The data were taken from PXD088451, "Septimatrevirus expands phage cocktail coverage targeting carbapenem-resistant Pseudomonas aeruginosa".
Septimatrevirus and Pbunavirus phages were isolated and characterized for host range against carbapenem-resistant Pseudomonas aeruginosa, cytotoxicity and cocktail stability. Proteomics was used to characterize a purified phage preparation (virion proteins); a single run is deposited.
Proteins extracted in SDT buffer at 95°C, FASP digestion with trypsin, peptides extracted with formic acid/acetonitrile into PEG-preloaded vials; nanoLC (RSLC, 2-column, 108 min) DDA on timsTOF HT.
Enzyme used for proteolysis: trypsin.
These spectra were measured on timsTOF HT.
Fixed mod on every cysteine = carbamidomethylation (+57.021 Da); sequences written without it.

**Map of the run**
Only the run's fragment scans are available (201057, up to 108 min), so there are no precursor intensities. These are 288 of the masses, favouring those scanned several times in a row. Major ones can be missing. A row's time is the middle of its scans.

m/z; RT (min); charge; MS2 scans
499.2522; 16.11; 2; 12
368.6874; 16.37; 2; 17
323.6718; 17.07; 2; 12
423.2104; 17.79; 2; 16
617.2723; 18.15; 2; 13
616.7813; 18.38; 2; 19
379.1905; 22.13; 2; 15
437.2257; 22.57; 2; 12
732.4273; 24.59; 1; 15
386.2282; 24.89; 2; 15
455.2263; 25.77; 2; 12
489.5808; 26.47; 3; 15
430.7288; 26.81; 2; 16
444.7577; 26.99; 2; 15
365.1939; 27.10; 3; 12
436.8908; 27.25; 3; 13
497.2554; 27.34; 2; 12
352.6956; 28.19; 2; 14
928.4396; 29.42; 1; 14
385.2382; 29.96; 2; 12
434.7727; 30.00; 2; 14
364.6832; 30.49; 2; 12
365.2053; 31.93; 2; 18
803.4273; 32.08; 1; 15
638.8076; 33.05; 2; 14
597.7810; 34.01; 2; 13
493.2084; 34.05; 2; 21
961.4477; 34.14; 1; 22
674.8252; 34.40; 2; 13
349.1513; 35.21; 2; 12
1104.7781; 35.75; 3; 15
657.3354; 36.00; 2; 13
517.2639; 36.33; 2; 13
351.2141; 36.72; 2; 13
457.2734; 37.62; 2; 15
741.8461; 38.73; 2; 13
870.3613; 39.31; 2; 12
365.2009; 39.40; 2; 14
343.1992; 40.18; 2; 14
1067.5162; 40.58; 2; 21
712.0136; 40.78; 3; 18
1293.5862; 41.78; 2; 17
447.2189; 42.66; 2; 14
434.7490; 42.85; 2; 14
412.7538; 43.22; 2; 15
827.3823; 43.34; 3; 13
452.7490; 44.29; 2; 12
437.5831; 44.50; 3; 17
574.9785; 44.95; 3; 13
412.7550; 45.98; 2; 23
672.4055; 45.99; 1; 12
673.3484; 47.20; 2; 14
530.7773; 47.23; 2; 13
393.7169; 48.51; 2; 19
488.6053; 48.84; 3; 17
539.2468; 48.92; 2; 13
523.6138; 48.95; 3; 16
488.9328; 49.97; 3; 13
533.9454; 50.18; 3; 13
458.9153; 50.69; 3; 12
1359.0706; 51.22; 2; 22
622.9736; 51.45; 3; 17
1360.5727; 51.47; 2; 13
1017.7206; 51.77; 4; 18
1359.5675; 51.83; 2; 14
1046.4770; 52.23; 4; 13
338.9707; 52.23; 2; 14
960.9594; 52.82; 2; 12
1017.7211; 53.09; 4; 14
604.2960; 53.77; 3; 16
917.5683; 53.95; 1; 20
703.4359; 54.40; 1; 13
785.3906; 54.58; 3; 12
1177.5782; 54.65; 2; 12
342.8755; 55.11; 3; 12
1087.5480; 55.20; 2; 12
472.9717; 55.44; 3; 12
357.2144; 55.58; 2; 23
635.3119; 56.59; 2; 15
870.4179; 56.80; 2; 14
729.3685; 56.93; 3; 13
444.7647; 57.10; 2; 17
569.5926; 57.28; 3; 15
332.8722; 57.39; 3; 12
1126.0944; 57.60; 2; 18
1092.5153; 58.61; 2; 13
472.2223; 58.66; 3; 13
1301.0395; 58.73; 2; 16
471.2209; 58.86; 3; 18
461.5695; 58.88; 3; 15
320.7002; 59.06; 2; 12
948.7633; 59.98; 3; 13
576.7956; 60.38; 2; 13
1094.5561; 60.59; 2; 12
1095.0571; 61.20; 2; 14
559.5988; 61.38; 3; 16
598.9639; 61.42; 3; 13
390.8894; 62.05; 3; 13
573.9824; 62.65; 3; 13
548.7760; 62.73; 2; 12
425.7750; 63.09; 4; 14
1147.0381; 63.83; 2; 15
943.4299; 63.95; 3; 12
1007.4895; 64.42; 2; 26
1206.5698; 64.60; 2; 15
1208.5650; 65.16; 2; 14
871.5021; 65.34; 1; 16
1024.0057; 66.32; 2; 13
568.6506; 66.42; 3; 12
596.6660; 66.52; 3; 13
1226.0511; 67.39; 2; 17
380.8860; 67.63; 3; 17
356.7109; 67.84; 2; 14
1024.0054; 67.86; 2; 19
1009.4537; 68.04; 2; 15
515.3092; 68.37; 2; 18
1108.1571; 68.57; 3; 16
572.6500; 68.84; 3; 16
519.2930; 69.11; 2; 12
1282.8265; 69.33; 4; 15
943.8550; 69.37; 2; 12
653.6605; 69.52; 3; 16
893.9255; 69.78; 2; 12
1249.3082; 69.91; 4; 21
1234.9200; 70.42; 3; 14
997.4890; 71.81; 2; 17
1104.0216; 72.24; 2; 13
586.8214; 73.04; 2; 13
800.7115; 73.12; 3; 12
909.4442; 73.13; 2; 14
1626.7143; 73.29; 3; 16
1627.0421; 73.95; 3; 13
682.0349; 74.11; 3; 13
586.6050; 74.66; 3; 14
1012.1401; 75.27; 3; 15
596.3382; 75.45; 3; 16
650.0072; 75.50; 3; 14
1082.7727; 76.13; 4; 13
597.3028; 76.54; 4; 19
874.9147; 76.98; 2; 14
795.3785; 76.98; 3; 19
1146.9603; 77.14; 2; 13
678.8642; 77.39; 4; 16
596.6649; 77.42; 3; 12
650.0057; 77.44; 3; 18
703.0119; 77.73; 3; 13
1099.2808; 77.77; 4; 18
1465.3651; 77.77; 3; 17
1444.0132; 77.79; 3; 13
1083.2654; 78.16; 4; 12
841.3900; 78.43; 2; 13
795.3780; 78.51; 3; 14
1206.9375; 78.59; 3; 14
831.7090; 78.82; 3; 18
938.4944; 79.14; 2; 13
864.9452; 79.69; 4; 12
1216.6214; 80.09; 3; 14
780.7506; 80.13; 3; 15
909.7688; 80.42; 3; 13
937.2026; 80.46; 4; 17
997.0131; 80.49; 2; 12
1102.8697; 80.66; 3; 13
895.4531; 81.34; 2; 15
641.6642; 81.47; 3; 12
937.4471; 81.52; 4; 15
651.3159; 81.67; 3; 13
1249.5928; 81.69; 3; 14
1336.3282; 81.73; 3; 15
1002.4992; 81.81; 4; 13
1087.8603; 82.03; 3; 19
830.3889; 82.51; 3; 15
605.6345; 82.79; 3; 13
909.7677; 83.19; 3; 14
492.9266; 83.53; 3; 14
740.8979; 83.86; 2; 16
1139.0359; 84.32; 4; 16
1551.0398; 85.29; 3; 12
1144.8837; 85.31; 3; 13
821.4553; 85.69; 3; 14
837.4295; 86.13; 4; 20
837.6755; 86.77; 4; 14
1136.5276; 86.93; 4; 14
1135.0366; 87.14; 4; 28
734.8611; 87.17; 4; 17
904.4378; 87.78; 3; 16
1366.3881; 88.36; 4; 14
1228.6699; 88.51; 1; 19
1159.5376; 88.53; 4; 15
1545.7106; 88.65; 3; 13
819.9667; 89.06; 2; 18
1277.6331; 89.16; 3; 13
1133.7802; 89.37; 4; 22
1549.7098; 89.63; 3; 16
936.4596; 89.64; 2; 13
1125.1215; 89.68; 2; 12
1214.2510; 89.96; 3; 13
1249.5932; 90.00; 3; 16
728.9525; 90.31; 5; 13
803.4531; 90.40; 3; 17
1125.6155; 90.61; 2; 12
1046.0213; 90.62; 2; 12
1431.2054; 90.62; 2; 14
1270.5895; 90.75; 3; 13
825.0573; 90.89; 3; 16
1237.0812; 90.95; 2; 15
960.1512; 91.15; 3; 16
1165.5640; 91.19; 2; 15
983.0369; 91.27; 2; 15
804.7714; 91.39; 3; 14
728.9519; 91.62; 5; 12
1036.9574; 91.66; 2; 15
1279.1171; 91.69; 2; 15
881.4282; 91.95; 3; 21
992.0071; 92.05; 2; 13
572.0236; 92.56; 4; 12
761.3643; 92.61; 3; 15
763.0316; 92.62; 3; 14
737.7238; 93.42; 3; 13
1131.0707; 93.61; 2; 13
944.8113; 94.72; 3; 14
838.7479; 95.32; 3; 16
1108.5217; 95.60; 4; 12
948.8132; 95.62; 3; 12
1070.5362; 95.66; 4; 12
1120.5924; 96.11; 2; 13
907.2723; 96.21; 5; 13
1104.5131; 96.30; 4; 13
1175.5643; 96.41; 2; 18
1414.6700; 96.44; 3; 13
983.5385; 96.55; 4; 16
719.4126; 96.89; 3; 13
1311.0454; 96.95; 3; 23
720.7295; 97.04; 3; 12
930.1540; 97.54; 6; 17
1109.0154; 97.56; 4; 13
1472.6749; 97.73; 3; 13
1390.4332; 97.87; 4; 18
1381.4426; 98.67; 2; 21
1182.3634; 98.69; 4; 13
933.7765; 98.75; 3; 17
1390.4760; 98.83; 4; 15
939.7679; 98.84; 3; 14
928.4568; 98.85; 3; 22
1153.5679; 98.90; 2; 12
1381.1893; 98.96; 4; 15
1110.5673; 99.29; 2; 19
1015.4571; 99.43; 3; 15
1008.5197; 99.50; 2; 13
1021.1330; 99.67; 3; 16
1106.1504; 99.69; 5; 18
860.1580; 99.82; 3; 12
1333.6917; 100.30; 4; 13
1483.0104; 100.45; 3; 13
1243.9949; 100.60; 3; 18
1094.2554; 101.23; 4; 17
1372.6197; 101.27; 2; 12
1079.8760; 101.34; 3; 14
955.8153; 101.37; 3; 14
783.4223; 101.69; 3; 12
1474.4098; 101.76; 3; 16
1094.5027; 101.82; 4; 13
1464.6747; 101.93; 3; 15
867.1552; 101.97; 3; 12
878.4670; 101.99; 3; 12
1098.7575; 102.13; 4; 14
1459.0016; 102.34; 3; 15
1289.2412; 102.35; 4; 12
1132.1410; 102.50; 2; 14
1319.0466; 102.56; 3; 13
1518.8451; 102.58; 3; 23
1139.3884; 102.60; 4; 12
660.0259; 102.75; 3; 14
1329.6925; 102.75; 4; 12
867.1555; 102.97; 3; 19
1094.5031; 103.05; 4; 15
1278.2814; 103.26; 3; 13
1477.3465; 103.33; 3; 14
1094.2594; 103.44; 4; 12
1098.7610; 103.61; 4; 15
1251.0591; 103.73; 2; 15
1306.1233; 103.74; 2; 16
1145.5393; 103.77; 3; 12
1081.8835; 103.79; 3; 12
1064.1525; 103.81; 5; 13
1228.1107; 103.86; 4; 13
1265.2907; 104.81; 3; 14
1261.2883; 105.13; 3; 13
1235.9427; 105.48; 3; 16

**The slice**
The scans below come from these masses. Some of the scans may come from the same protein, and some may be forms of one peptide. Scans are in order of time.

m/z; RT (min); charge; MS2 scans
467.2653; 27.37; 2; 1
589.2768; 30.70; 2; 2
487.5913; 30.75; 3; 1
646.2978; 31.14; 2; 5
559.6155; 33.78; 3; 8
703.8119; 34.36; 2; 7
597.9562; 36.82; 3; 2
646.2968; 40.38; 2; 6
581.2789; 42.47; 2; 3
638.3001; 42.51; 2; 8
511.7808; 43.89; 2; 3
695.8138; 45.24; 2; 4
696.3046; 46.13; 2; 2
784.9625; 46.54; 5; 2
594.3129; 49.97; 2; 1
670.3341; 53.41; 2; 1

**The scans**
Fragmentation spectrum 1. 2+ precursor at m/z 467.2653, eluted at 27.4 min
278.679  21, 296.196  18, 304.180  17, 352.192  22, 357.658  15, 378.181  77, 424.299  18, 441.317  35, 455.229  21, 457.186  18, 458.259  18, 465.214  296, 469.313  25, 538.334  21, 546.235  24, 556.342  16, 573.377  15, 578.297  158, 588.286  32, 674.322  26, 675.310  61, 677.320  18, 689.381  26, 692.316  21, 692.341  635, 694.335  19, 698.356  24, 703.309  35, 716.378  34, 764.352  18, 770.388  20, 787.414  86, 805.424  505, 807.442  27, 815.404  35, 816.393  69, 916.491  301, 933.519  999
Candidate peptides:
1. KLNISCAK 99%
Source protein: Virion protein (A0A6M4B745, Pseudomonas phage Epa15)
Assignments: precursor = 933.519; y6 = 692.341; y7 = 805.424; y4 = 465.214; y5 = 578.297; b7 = 787.414; y3 = 378.181; y6-NH3 = 675.310; a4 = 441.317; b6 = 716.378; b4 = 469.313; b5(2+) = 278.679; b5-H2O = 538.334; b7-NH3 = 770.388; precursor-H2O(2+) = 458.259; b5 = 556.342

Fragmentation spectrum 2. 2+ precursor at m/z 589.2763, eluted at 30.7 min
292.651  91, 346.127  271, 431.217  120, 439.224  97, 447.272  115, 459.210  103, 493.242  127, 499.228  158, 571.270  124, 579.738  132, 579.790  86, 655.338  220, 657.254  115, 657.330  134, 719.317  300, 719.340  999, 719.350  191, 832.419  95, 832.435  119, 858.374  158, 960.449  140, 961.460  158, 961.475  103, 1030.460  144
Candidate peptides:
1. SEELPEM(ox)AQK 85%
Source protein: Virion protein (A0A6M4B745, Pseudomonas phage Epa15)
Assignments: y6 = 719.340; b3 = 346.127; y6-CH4SO = 655.338; y8 = 961.460; y4 = 493.242; b4 = 459.210; y7 = 832.419

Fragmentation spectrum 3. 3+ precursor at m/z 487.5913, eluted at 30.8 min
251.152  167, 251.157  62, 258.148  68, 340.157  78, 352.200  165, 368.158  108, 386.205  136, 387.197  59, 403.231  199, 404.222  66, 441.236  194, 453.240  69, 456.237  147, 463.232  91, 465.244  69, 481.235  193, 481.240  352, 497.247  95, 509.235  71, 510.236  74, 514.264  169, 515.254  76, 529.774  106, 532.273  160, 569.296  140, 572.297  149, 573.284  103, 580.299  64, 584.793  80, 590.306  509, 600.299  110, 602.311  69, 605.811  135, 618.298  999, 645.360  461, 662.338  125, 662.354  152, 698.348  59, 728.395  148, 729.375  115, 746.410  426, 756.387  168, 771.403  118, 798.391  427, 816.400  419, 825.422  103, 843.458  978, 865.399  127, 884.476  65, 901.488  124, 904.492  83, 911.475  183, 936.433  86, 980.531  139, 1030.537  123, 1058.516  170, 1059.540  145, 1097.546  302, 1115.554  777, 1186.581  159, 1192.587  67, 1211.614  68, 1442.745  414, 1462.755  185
Candidate peptides:
1. HLTEHPTLEGAQK 99%
Source protein: Virion protein (A0A6M4B745, Pseudomonas phage Epa15)
Assignments: b5 = 618.298; y8 = 843.458; b10 = 1115.554; a5 = 590.306; y6 = 645.360; b7-H2O = 798.391; y7 = 746.410; b7 = 816.400; b4 = 481.240; b10-H2O = 1097.546; y4 = 403.231; int PTLE = 441.236; b8-H2O = 911.475; b9 = 1058.516; y5-H2O = 514.264; b2 = 251.152; b3 = 352.200; y5 = 532.273; b11 = 1186.581; y12(2+) = 662.354; y7-H2O = 728.395; b8-H2O(2+) = 456.237; int PTLEGA = 569.296; y9 = 980.531; y4-NH3 = 386.205; y11(2+) = 605.811; a9 = 1030.537; y7-NH3 = 729.375; b5-H2O = 600.299; int TEH = 368.158; b9(2+) = 529.774; b4-H2O = 463.232; b11-H2O(2+) = 584.793; y5-NH3 = 515.254; b8(2+) = 465.244; y2-NH3 = 258.148; y11-H2O = 1192.587

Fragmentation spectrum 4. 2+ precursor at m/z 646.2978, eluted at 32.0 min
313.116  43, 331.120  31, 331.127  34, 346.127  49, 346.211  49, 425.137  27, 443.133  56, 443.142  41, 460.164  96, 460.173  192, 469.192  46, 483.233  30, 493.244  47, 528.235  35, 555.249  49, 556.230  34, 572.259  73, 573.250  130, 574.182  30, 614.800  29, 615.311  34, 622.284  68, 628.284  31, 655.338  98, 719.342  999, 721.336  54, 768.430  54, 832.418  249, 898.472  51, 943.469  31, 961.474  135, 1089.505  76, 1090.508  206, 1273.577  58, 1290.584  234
Compared with scan 2, the neutral mass is about 114.04 Da heavier. The peaks in common include scan 2's y4, y6, y7 and y8. Moved by the same mass: that scan's b3 to 460.164 (b4 here), b4 to 573.250 (b5 here).
Candidate peptides:
1. NSEELPEM(ox)AQK 99%
Source protein: Virion protein (A0A6M4B745, Pseudomonas phage Epa15)
Assignments: y6 = 719.342; y7 = 832.418; y9 = 1090.508; y8 = 961.474; b5 = 573.250; y6-CH4SO = 655.338; b4 = 460.164; y5 = 622.284; y7-CH4SO = 768.430; b5-H2O = 555.249; int SEE = 346.127; y3 = 346.211; y4 = 493.244; b3-H2O = 313.116; b4-NH3 = 443.142; b3 = 331.127; b5-NH3 = 556.230; y8-H2O = 943.469

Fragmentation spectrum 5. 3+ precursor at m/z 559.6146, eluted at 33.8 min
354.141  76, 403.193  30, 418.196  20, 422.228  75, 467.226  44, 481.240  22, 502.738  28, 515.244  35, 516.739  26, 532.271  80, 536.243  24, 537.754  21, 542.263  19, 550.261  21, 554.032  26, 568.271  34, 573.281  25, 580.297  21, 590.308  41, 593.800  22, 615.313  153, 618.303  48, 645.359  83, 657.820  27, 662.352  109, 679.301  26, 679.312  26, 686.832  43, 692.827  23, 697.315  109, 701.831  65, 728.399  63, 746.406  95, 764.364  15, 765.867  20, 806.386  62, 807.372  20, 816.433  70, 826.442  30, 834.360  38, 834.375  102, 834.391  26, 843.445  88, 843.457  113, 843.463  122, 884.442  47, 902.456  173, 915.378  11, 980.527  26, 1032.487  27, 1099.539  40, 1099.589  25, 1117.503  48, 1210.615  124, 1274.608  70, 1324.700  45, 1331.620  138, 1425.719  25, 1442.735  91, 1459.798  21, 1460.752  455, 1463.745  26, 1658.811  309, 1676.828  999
Compared with scan 3, the neutral mass is about 216.07 Da heavier. Recurring here: that scan's y5, y6, y7, y8, y9 and y12(2+). Moved by the same mass: scan 3's b2 to 467.226 (b4 here), b3 to 568.271 (b5 here), b4 to 697.315 (b6 here), b5 to 834.375 (b7 here), b7 to 1032.487 (b9 here).
Candidate peptides:
1. SEHLTEHPTLEGAQK 99%
Source protein: Virion protein (A0A6M4B745, Pseudomonas phage Epa15)
Assignments: precursor = 1676.828; y13 = 1460.752; b12 = 1331.620; y11 = 1210.615; y8 = 843.457; y12(2+) = 662.352; b6 = 697.315; b7 = 834.375; y7 = 746.406; y13-H2O = 1442.735; y6 = 645.359; y5 = 532.271; b3 = 354.141; y8(2+) = 422.228; b11 = 1274.608; b13(2+) = 701.831; y7-H2O = 728.399; a7 = 806.386; b4 = 467.226; y5-NH3 = 515.244; b5 = 568.271; y8-NH3 = 826.442; b9 = 1032.487; y9 = 980.527; b6-H2O = 679.301; b9(2+) = 516.739; b10(2+) = 573.281; b13-H2O(2+) = 692.827; int EHLT = 481.240; b5-H2O = 550.261; b14(2+) = 765.867

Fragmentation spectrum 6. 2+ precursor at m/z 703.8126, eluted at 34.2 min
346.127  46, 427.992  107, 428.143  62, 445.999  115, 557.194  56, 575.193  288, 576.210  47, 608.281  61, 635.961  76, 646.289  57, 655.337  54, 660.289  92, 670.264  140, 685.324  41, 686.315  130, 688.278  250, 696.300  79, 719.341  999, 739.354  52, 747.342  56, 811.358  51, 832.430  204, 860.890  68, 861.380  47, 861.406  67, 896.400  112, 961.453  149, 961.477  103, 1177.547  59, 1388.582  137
Compared with scan 4, this peptide measures about 115.03 Da heavier. Recurring here: that scan's y6, y7 and y8. Shifted by that mass: scan 4's b4 to 575.193 (b5 here), b5 to 688.278 (b6 here).
Candidate peptides:
1. DNSEELPEM(ox)AQK 90%
Source protein: Virion protein (A0A6M4B745, Pseudomonas phage Epa15)
Assignments: y6 = 719.341; b5 = 575.193; b6 = 688.278; y7 = 832.430; b6-H2O = 670.264; y8 = 961.477; a6 = 660.289; b4-H2O = 428.143; y10 = 1177.547; y11(2+) = 646.289; b5-H2O = 557.194; int SEE = 346.127

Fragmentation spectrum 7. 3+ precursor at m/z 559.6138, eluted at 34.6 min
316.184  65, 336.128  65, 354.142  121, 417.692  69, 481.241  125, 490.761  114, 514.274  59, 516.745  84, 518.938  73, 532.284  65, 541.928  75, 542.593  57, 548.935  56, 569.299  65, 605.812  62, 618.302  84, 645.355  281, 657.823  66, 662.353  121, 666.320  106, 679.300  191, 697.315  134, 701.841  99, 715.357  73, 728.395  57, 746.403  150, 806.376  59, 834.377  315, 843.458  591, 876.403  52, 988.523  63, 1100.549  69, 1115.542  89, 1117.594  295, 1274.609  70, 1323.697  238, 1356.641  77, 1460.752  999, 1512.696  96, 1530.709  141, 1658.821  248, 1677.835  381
Same precursor as scan 5. Shared peaks include scan 5's b9(2+), b11, b13(2+), y6, y7, y8, y12(2+) and y13.
Candidate peptides:
1. SEHLTEHPTLEGAQK 99%
Source protein: Virion protein (A0A6M4B745, Pseudomonas phage Epa15)
Assignments: y13 = 1460.752; y8 = 843.458; b7 = 834.377; y6 = 645.355; y12 = 1323.697; b6-H2O = 679.300; y7 = 746.403; b14 = 1530.709; b6 = 697.315; int EHLT = 481.241; b3 = 354.142; y12(2+) = 662.353; y9(2+) = 490.761; b12(2+) = 666.320; b13(2+) = 701.841; b14-H2O = 1512.696; b9(2+) = 516.745; b11 = 1274.609; b7(2+) = 417.692; int PTLEGA = 569.299; b3-H2O = 336.128; y11(2+) = 605.812; a7 = 806.376; y7-H2O = 728.395

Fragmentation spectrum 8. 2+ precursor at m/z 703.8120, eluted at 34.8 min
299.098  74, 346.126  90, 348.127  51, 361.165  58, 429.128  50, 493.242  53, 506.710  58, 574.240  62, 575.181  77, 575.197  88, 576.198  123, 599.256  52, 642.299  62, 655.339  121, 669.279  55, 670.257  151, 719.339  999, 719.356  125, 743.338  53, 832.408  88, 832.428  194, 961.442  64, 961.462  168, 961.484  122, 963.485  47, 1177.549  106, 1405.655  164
Same precursor as scan 6. The peaks in common include scan 6's b5, y6, y7, y8 and y10.
Candidate peptides:
1. DNSEELPEM(ox)AQK 90%
Source protein: Virion protein (A0A6M4B745, Pseudomonas phage Epa15)
Assignments: y6 = 719.339; y7 = 832.428; y8 = 961.462; b6-H2O = 670.257; y6-CH4SO = 655.339; y10 = 1177.549; int SEE = 346.126; b5 = 575.197; b3-H2O = 299.098; y4 = 493.242; b4-NH3 = 429.128

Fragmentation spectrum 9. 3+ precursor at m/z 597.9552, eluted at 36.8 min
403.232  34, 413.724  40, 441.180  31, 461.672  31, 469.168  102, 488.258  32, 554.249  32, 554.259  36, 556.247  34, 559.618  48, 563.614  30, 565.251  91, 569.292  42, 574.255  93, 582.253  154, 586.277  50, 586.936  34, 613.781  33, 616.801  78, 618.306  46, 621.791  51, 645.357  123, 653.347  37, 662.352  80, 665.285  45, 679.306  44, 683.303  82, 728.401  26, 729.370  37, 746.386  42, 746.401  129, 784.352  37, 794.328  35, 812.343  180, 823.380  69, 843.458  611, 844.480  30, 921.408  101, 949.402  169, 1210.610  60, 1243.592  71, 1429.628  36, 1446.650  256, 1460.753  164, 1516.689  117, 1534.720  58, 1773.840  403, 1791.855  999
Against scan 5, this peptide measures about 115.02 Da heavier. The peaks in common include scan 5's y6, y7, y8, y11, y12(2+) and y13. Shifted by that mass: scan 5's b3 to 469.168 (b4 here), b4 to 582.253 (b5 here), b5 to 683.303 (b6 here), b6 to 812.343 (b7 here), b7 to 949.402 (b8 here).
Candidate peptides:
1. DSEHLTEHPTLEGAQK 99%
Source protein: Virion protein (A0A6M4B745, Pseudomonas phage Epa15)
Assignments: precursor = 1791.855; y8 = 843.458; b13 = 1446.650; b7 = 812.343; b8 = 949.402; y13 = 1460.753; b5 = 582.253; y7 = 746.401; y6 = 645.357; b4 = 469.168; a8 = 921.408; b10(2+) = 574.255; b10-H2O(2+) = 565.251; b6 = 683.303; y12(2+) = 662.352; b15(2+) = 823.380; y11 = 1210.610; b11-H2O(2+) = 621.791; y15(3+) = 559.618; b6-H2O = 665.285; int PTLEGA = 569.292; y8-NH3(2+) = 413.724; y12-H2O(2+) = 653.347; a7 = 784.352; a5 = 554.259; b7-H2O = 794.328; y4 = 403.232; y7-H2O = 728.401

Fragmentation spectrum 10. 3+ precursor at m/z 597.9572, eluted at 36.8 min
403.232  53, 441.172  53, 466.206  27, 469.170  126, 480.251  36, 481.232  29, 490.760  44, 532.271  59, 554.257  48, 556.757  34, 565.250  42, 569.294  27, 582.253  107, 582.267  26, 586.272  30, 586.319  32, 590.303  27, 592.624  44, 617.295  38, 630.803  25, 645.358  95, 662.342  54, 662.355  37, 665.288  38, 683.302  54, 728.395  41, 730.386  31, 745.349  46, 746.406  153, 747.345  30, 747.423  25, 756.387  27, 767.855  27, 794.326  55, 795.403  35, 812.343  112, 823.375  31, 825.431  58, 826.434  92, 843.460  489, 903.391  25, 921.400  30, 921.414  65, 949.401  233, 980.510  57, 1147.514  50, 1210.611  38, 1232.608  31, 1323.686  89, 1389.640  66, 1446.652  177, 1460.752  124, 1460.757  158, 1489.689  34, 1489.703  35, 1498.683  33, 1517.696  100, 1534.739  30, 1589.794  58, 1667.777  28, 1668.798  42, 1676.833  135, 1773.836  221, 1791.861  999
Same precursor as scan 9 and at about the same time. Shared peaks include scan 9's b15(2+), y4, y6, y7, y8, y11, y12(2+) and y13.
Candidate peptides:
1. DSEHLTEHPTLEGAQK 99%
Source protein: Virion protein (A0A6M4B745, Pseudomonas phage Epa15)
Assignments: precursor = 1791.861; y8 = 843.460; b8 = 949.401; b13 = 1446.652; y7 = 746.406; y15 = 1676.833; b4 = 469.170; y13 = 1460.752; b7 = 812.343; b5 = 582.253; b14 = 1517.696; y6 = 645.358; y8-NH3 = 826.434; y12 = 1323.686; b12 = 1389.640; a8 = 921.414; y5 = 532.271; y14 = 1589.794; y9 = 980.510; b7-H2O = 794.326; b6 = 683.302; y12(2+) = 662.342; a4 = 441.172; y4 = 403.232; b10 = 1147.514; a5 = 554.257; y9(2+) = 490.760; b10-H2O(2+) = 565.250; y7-H2O = 728.395; b6-H2O = 665.288; y11 = 1210.611; y14(2+) = 795.403; a14 = 1489.689; b15(2+) = 823.375; int PTLEGA = 569.294; b8-H2O(2+) = 466.206; b11(2+) = 630.803

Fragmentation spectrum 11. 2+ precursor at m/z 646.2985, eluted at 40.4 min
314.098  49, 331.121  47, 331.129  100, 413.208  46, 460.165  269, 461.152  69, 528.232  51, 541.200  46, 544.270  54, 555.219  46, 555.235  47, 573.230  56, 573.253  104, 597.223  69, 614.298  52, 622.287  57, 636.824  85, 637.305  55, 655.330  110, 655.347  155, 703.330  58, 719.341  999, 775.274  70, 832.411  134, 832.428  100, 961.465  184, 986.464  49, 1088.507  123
Same precursor as scan 4, but 8 min later. Shared peaks include scan 4's b3, b4, b5, y5, y6, y7 and y8.
Candidate peptides:
1. NSEELPEM(ox)AQK 85%
Source protein: Virion protein (A0A6M4B745, Pseudomonas phage Epa15)
Assignments: y6 = 719.341; b4 = 460.165; y8 = 961.465; b5 = 573.253; y7 = 832.428; y5 = 622.287; precursor-CH4SO(2+) = 614.298; b3-NH3 = 314.098; b3 = 331.121; b5-H2O = 555.235

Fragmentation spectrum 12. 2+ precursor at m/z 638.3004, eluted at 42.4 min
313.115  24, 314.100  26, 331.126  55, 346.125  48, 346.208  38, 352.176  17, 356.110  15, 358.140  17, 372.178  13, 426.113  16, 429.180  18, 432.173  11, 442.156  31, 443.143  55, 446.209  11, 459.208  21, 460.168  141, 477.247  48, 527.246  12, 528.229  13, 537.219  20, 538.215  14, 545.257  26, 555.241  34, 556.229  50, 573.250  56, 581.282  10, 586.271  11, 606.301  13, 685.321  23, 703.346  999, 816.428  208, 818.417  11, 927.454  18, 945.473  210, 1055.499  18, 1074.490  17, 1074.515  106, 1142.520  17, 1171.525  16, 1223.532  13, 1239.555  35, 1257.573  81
Relative to scan 4, this peptide measures about 15.99 Da lighter. The peaks in common include that scan's b3, b4, b5 and y3. Moved by the same mass: that scan's y4 to 477.247, y6 to 703.346, y7 to 816.428, y8 to 945.473, y9 to 1074.515.
Candidate peptides:
1. NSEELPEMAQK 99%
Source protein: Virion protein (A0A6M4B745, Pseudomonas phage Epa15)
Assignments: y6 = 703.346; y8 = 945.473; y7 = 816.428; b4 = 460.168; y9 = 1074.515; b5 = 573.250; b3 = 331.126; b4-NH3 = 443.143; b5-NH3 = 556.229; y4 = 477.247; int SEE = 346.125; y3 = 346.208; b5-H2O = 555.241; b4-H2O = 442.156; b3-NH3 = 314.100; a5 = 545.257; b3-H2O = 313.115; int SEEL = 459.208; int PEMA = 429.180; y8-H2O = 927.454; y6(2+) = 352.176; int EEL = 372.178; a4 = 432.173; y10(2+) = 581.282

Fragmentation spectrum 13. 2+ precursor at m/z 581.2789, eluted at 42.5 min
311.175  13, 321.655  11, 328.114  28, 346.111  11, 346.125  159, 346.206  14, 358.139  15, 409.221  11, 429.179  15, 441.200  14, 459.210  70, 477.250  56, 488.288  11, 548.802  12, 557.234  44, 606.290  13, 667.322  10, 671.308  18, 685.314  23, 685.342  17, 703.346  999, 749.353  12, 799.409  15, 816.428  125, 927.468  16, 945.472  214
Against scan 2, the neutral mass is about 15.99 Da lighter. Shared peaks include scan 2's b3 and b4. Shifted by that mass: scan 2's y4 to 477.250, y6 to 703.346, y7 to 816.428, y8 to 945.472.
Candidate peptides:
1. SEELPEMAQK 99%
Source protein: Virion protein (A0A6M4B745, Pseudomonas phage Epa15)
Assignments: y6 = 703.346; y8 = 945.472; b3 = 346.125; y7 = 816.428; b4 = 459.210; y4 = 477.250; b3-H2O = 328.114; y6-H2O = 685.342; y8-H2O = 927.468; y7-NH3 = 799.409; int PEMA = 429.179; y3 = 346.206; b4-H2O = 441.200; y5 = 606.290

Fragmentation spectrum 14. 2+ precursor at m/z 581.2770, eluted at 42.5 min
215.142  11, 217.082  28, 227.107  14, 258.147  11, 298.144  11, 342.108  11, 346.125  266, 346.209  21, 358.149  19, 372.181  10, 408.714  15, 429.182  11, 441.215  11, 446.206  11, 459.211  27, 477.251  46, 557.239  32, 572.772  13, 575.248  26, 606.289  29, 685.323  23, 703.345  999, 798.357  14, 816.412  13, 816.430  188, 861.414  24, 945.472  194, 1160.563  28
Same precursor as scan 13 and at about the same time. Recurring here: that scan's b3, b4, y3, y4, y5, y6, y7 and y8.
Candidate peptides:
1. SEELPEMAQK 99%
Source protein: Virion protein (A0A6M4B745, Pseudomonas phage Epa15)
Assignments: y6 = 703.345; b3 = 346.125; y8 = 945.472; y7 = 816.430; y4 = 477.251; int PEMAQ = 557.239; y5 = 606.289; b2 = 217.082; b4 = 459.211; y3 = 346.209; y7(2+) = 408.714; int PEMA = 429.182; y2-NH3 = 258.147

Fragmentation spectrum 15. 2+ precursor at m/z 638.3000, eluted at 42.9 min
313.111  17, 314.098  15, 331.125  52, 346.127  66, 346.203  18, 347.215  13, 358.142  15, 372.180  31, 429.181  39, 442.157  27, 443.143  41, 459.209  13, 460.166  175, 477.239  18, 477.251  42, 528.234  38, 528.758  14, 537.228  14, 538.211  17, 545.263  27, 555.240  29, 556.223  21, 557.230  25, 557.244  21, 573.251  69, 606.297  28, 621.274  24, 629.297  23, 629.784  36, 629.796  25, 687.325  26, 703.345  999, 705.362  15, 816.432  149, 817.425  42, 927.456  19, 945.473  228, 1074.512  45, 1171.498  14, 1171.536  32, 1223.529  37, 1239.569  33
The same precursor as scan 12 and at about the same time. Recurring here: scan 12's b4, b5, y3, y4, y6, y7, y8 and y9.
Candidate peptides:
1. NSEELPEMAQK 99%
Source protein: Virion protein (A0A6M4B745, Pseudomonas phage Epa15)
Assignments: y6 = 703.345; y8 = 945.473; b4 = 460.166; y7 = 816.432; b5 = 573.251; int SEE = 346.127; b3 = 331.125; y9 = 1074.512; y4 = 477.251; b4-NH3 = 443.143; int PEMA = 429.181; precursor-NH3(2+) = 629.784; b5-H2O = 555.240; y5 = 606.297; b4-H2O = 442.157; precursor-H2O(2+)+i = 629.796; precursor-H2O(2+) = 629.297; b5-NH3 = 556.223; y8-H2O = 927.456; y3 = 346.203; b3-H2O = 313.111; b3-NH3 = 314.098; int PEM = 358.142; y9-H2O(2+) = 528.758; int SEEL = 459.209

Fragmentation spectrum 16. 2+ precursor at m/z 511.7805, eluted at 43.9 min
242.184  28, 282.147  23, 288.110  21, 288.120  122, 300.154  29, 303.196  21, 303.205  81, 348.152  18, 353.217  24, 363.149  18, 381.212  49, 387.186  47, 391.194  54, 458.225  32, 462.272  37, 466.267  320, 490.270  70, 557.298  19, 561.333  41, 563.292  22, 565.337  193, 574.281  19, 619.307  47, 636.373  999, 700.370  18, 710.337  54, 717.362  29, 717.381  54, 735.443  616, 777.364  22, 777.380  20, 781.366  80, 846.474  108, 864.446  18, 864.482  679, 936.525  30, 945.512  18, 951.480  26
Candidate peptides:
1. SAEVAVYGVK 99%
Source protein: Virion protein (A0A6M4B745, Pseudomonas phage Epa15)
Assignments: y6 = 636.373; y8 = 864.482; y7 = 735.443; y4 = 466.267; y5 = 565.337; b3 = 288.120; y8-H2O = 846.474; y3 = 303.205; b4 = 387.186; b5 = 458.225; int AEV = 300.154; int AEV-H2O = 282.147; b8 = 777.380; b6 = 557.298

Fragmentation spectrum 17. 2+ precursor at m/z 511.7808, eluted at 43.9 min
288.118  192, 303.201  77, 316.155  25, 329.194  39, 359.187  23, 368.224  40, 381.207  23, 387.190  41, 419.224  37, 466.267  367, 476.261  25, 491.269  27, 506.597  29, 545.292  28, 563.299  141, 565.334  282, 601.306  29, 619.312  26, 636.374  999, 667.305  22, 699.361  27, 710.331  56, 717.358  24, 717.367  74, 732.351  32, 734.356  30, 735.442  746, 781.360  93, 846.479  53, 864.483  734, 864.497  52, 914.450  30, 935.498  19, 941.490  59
Same precursor as scan 16 and at about the same time. Recurring here: scan 16's b3, b4, y3, y4, y5, y6, y7 and y8.
Candidate peptides:
1. SAEVAVYGVK 99%
Source protein: Virion protein (A0A6M4B745, Pseudomonas phage Epa15)
Assignments: y6 = 636.374; y7 = 735.442; y8 = 864.483; y4 = 466.267; y5 = 565.334; b3 = 288.118; y3 = 303.201; y8-H2O = 846.479; b4 = 387.190; y7(2+) = 368.224

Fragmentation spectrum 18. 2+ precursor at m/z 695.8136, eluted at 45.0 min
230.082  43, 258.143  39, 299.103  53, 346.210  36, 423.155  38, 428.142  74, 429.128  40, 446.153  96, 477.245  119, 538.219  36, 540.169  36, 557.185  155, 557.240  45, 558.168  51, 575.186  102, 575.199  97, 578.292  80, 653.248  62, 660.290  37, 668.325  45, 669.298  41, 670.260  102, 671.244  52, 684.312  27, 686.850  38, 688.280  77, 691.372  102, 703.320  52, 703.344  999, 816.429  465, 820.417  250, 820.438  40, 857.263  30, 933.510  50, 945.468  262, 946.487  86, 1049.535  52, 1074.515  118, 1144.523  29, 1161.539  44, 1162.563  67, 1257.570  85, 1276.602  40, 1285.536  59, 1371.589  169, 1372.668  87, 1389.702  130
Compared with scan 8, this peptide measures about 16.00 Da lighter. The peaks in common include that scan's b5. Moved by the same mass: that scan's y4 to 477.245, y6 to 703.344, y7 to 816.429, y8 to 945.468, y10 to 1161.539.
Candidate peptides:
1. DNSEELPEMAQK 99%
Source protein: Virion protein (A0A6M4B745, Pseudomonas phage Epa15)
Assignments: y6 = 703.344; y7 = 816.429; y8 = 945.468; b5-H2O = 557.185; y4 = 477.245; y9 = 1074.515; b6-H2O = 670.260; b5 = 575.199; b4 = 446.153; y11-H2O = 1257.570; b6 = 688.280; b4-H2O = 428.142; b3-H2O = 299.103; b6-NH3 = 671.244; b5-NH3 = 558.168; int PEMAQ = 557.240; y10 = 1161.539; b4-NH3 = 429.128; y2-NH3 = 258.143; y3 = 346.210; y10-NH3 = 1144.523
Apparently also in the isolation window: LNNDIELTNSTR (2+, m/z 695.35): y5 = 578.292; y6 = 691.372; y7 = 820.417; y10 = 1162.563

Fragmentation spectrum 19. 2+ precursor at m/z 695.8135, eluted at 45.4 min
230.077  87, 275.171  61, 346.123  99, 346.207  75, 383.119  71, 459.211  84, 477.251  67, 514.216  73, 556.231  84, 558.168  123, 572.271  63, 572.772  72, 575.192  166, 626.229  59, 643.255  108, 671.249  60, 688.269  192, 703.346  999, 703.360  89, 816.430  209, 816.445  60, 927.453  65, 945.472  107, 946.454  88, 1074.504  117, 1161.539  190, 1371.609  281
The same precursor as scan 18 and at about the same time. Recurring here: that scan's b6, y3, y4, y6, y7, y8, y9 and y10.
Candidate peptides:
1. DNSEELPEMAQK 99%
Source protein: Virion protein (A0A6M4B745, Pseudomonas phage Epa15)
Assignments: y6 = 703.346; y7 = 816.430; b6 = 688.269; y10 = 1161.539; b5 = 575.192; b5-NH3 = 558.168; y9 = 1074.504; y8 = 945.472; int SEE = 346.123; b2 = 230.077; int SEEL = 459.211; y3 = 346.207; y10-NH3(2+) = 572.772; y4 = 477.251; y8-H2O = 927.453; y10-H2O(2+) = 572.271; y2 = 275.171; b6-NH3 = 671.249

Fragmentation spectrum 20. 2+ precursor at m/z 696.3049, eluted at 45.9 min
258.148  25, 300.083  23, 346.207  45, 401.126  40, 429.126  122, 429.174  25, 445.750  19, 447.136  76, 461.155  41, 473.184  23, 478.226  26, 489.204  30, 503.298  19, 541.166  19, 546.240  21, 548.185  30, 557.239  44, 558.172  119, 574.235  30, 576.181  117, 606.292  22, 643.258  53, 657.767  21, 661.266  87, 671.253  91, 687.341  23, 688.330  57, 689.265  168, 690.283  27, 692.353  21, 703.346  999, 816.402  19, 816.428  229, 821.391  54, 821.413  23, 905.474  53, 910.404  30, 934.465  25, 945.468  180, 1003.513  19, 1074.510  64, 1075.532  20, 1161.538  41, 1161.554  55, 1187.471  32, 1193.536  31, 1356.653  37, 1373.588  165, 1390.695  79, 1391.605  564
Against scan 18, this peptide measures about 0.98 Da heavier. Recurring here: scan 18's y3, y6, y7, y8, y9 and y10. Shifted by that mass: scan 18's b4 to 447.136, b5 to 576.181, b6 to 689.265.
Candidate peptides:
1. DN(deam)SEELPEMAQK 98%
Source protein: Virion protein (A0A6M4B745, Pseudomonas phage Epa15)
Assignments: y6 = 703.346; precursor = 1391.605; y7 = 816.428; y8 = 945.468; b6 = 689.265; b4-H2O = 429.126; b5-H2O = 558.172; b5 = 576.181; b6-H2O = 671.253; a6 = 661.266; b4 = 447.136; y9 = 1074.510; y3 = 346.207; int PEMAQ = 557.239; int N(deam)SEE = 461.155; y10 = 1161.538; a5 = 548.185; y2-NH3 = 258.148; b3-H2O = 300.083; y5 = 606.292

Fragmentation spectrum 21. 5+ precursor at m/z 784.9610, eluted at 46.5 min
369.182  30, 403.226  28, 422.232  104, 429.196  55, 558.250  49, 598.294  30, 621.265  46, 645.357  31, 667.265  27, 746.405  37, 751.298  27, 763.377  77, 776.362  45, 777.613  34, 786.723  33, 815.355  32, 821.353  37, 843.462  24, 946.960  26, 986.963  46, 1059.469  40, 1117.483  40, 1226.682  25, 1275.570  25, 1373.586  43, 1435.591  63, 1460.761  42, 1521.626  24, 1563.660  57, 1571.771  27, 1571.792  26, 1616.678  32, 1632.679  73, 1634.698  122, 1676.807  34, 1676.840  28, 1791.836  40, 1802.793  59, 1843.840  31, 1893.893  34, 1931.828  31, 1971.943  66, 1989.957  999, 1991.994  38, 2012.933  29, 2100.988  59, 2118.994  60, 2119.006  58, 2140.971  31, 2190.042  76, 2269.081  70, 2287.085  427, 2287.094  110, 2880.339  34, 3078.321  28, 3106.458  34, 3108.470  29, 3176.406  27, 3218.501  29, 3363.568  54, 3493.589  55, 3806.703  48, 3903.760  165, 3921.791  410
Against scan 10, the neutral mass is about 2128.92 Da heavier. Recurring here: that scan's y4, y6, y7, y8, y13 and y15. Shifted by that mass: scan 10's b8 to 3078.321 (b28 here).
Candidate peptides:
1. LGEEEQEPEHQEGAAPAEPTDSEHLTEHPTLEGAQK 99%
Source protein: Virion protein (A0A6M4B745, Pseudomonas phage Epa15)
Assignments: y18 = 1989.957; y21 = 2287.085; b15 = 1634.698; y8(2+) = 422.232; y20 = 2190.042; y21-H2O = 2269.081; y18-H2O = 1971.943; b12 = 1435.591; y19 = 2118.994; b17 = 1802.793; y19-H2O = 2100.988; b14 = 1563.660; b4 = 429.196; y31 = 3363.568; b5 = 558.250; int PEHQE = 621.265; y18-NH3(2+) = 986.963; y13 = 1460.761; y16 = 1791.836; y7 = 746.405; y27 = 2880.339; y29 = 3106.458; y22(3+) = 786.723; b7 = 815.355; b15-H2O = 1616.678; b18 = 1931.828; y6 = 645.357; y30-NH3 = 3218.501; y4 = 403.226; y15 = 1676.840; b28 = 3078.321; y14-H2O = 1571.771; y17(2+) = 946.960; y8 = 843.462

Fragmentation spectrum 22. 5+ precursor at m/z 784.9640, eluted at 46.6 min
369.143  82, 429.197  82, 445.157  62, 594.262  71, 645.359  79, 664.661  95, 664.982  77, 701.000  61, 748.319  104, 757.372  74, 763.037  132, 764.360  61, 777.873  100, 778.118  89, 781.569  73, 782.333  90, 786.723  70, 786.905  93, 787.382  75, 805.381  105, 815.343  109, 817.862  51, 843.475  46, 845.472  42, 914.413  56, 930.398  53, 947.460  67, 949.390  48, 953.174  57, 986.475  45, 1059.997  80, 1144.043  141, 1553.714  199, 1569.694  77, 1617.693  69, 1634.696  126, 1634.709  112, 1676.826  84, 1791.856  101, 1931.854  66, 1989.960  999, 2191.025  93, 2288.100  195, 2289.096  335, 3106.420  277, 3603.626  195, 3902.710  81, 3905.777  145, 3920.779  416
Same precursor as scan 21 and at about the same time. Shared peaks include scan 21's b15, b18, y6, y15, y16, y18, y22(3+) and y29.
Candidate peptides:
1. LGEEEQEPEHQEGAAPAEPTDSEHLTEHPTLEGAQK 90%
Source protein: Virion protein (A0A6M4B745, Pseudomonas phage Epa15)
Assignments: y18 = 1989.960; precursor = 3920.779; y29 = 3106.420; y29(2+) = 1553.714; y33-H2O = 3603.626; y21(2+) = 1144.043; y21(3+) = 763.037; b15 = 1634.696; b7 = 815.343; y16 = 1791.856; b14(2+) = 782.333; y15 = 1676.826; b4 = 429.197; y19(2+) = 1059.997; y6 = 645.359; precursor-NH3(5+) = 781.569; y22(3+) = 786.723; b15-NH3 = 1617.693; b18 = 1931.854; int GEEE = 445.157; b15(2+) = 817.862; y18-H2O(2+) = 986.475

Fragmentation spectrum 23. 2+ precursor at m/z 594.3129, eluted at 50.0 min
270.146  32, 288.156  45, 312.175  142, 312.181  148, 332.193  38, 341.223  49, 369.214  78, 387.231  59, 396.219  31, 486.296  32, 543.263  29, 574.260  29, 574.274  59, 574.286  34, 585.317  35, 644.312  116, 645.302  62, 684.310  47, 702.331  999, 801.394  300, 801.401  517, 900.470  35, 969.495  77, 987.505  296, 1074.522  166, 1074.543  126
Candidate peptides:
1. LSSVVGAFDHR 99%
Source protein: Virion protein (A0A6M4B745, Pseudomonas phage Epa15)
Assignments: y6 = 702.331; y7 = 801.401; y9 = 987.505; y2 = 312.175; y10 = 1074.543; b4-H2O = 369.214; y9-H2O = 969.495; y5 = 645.302; b4 = 387.231; y4 = 574.274; y6-H2O = 684.310; b3 = 288.156; precursor-H2O(2+) = 585.317; y8 = 900.470; b3-H2O = 270.146; b5 = 486.296

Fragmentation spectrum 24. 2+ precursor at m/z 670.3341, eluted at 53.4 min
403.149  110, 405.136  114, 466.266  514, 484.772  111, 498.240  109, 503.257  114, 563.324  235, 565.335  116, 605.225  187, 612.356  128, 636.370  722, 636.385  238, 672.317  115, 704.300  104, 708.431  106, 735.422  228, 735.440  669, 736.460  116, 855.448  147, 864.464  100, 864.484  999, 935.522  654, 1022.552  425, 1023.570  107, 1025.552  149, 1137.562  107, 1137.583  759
Relative to scan 17, this peptide measures about 317.11 Da heavier. Shared peaks include that scan's y4, y5, y6, y7 and y8. Shifted by that mass: that scan's b3 to 605.225 (b6 here).
Candidate peptides:
1. AMDSAEVAVYGVK 99%
Source protein: Virion protein (A0A6M4B745, Pseudomonas phage Epa15)
Assignments: y8 = 864.484; y11 = 1137.583; y6 = 636.370; y7 = 735.440; y9 = 935.522; y4 = 466.266; y10 = 1022.552; b6 = 605.225; y5 = 565.335; int DSAE = 403.149

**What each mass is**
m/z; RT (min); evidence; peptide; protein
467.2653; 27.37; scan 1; KLNISCAK; Virion protein (A0A6M4B745)
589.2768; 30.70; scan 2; SEELPEM(ox)AQK; Virion protein (A0A6M4B745)
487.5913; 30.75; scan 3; HLTEHPTLEGAQK; Virion protein (A0A6M4B745)
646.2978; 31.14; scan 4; NSEELPEM(ox)AQK; Virion protein (A0A6M4B745)
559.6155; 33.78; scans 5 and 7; SEHLTEHPTLEGAQK; Virion protein (A0A6M4B745)
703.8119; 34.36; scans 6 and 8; DNSEELPEM(ox)AQK; Virion protein (A0A6M4B745)
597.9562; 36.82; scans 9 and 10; DSEHLTEHPTLEGAQK; Virion protein (A0A6M4B745)
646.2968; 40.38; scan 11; NSEELPEM(ox)AQK; Virion protein (A0A6M4B745)
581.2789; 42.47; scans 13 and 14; SEELPEMAQK; Virion protein (A0A6M4B745)
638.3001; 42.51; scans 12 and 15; NSEELPEMAQK; Virion protein (A0A6M4B745)
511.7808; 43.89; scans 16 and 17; SAEVAVYGVK; Virion protein (A0A6M4B745)
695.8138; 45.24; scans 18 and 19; DNSEELPEMAQK; Virion protein (A0A6M4B745)
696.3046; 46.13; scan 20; DN(deam)SEELPEMAQK; Virion protein (A0A6M4B745)
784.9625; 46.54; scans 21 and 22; LGEEEQEPEHQEGAAPAEPTDSEHLTEHPTLEGAQK; Virion protein (A0A6M4B745)
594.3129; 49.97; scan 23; LSSVVGAFDHR; Virion protein (A0A6M4B745)
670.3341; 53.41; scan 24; AMDSAEVAVYGVK; Virion protein (A0A6M4B745)

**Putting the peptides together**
- Scans 1, 2, 3, 4, 5, 6, 7, 8, 9, 10, 11, 12, 13, 14, 15, 16, 17, 18, 19, 20, 21, 22, 23 and 24: 11 peptides of Virion protein (A0A6M4B745, Pseudomonas phage Epa15). These scans cover residues 235-270, 364-375 and 399-430 of its 477 residues.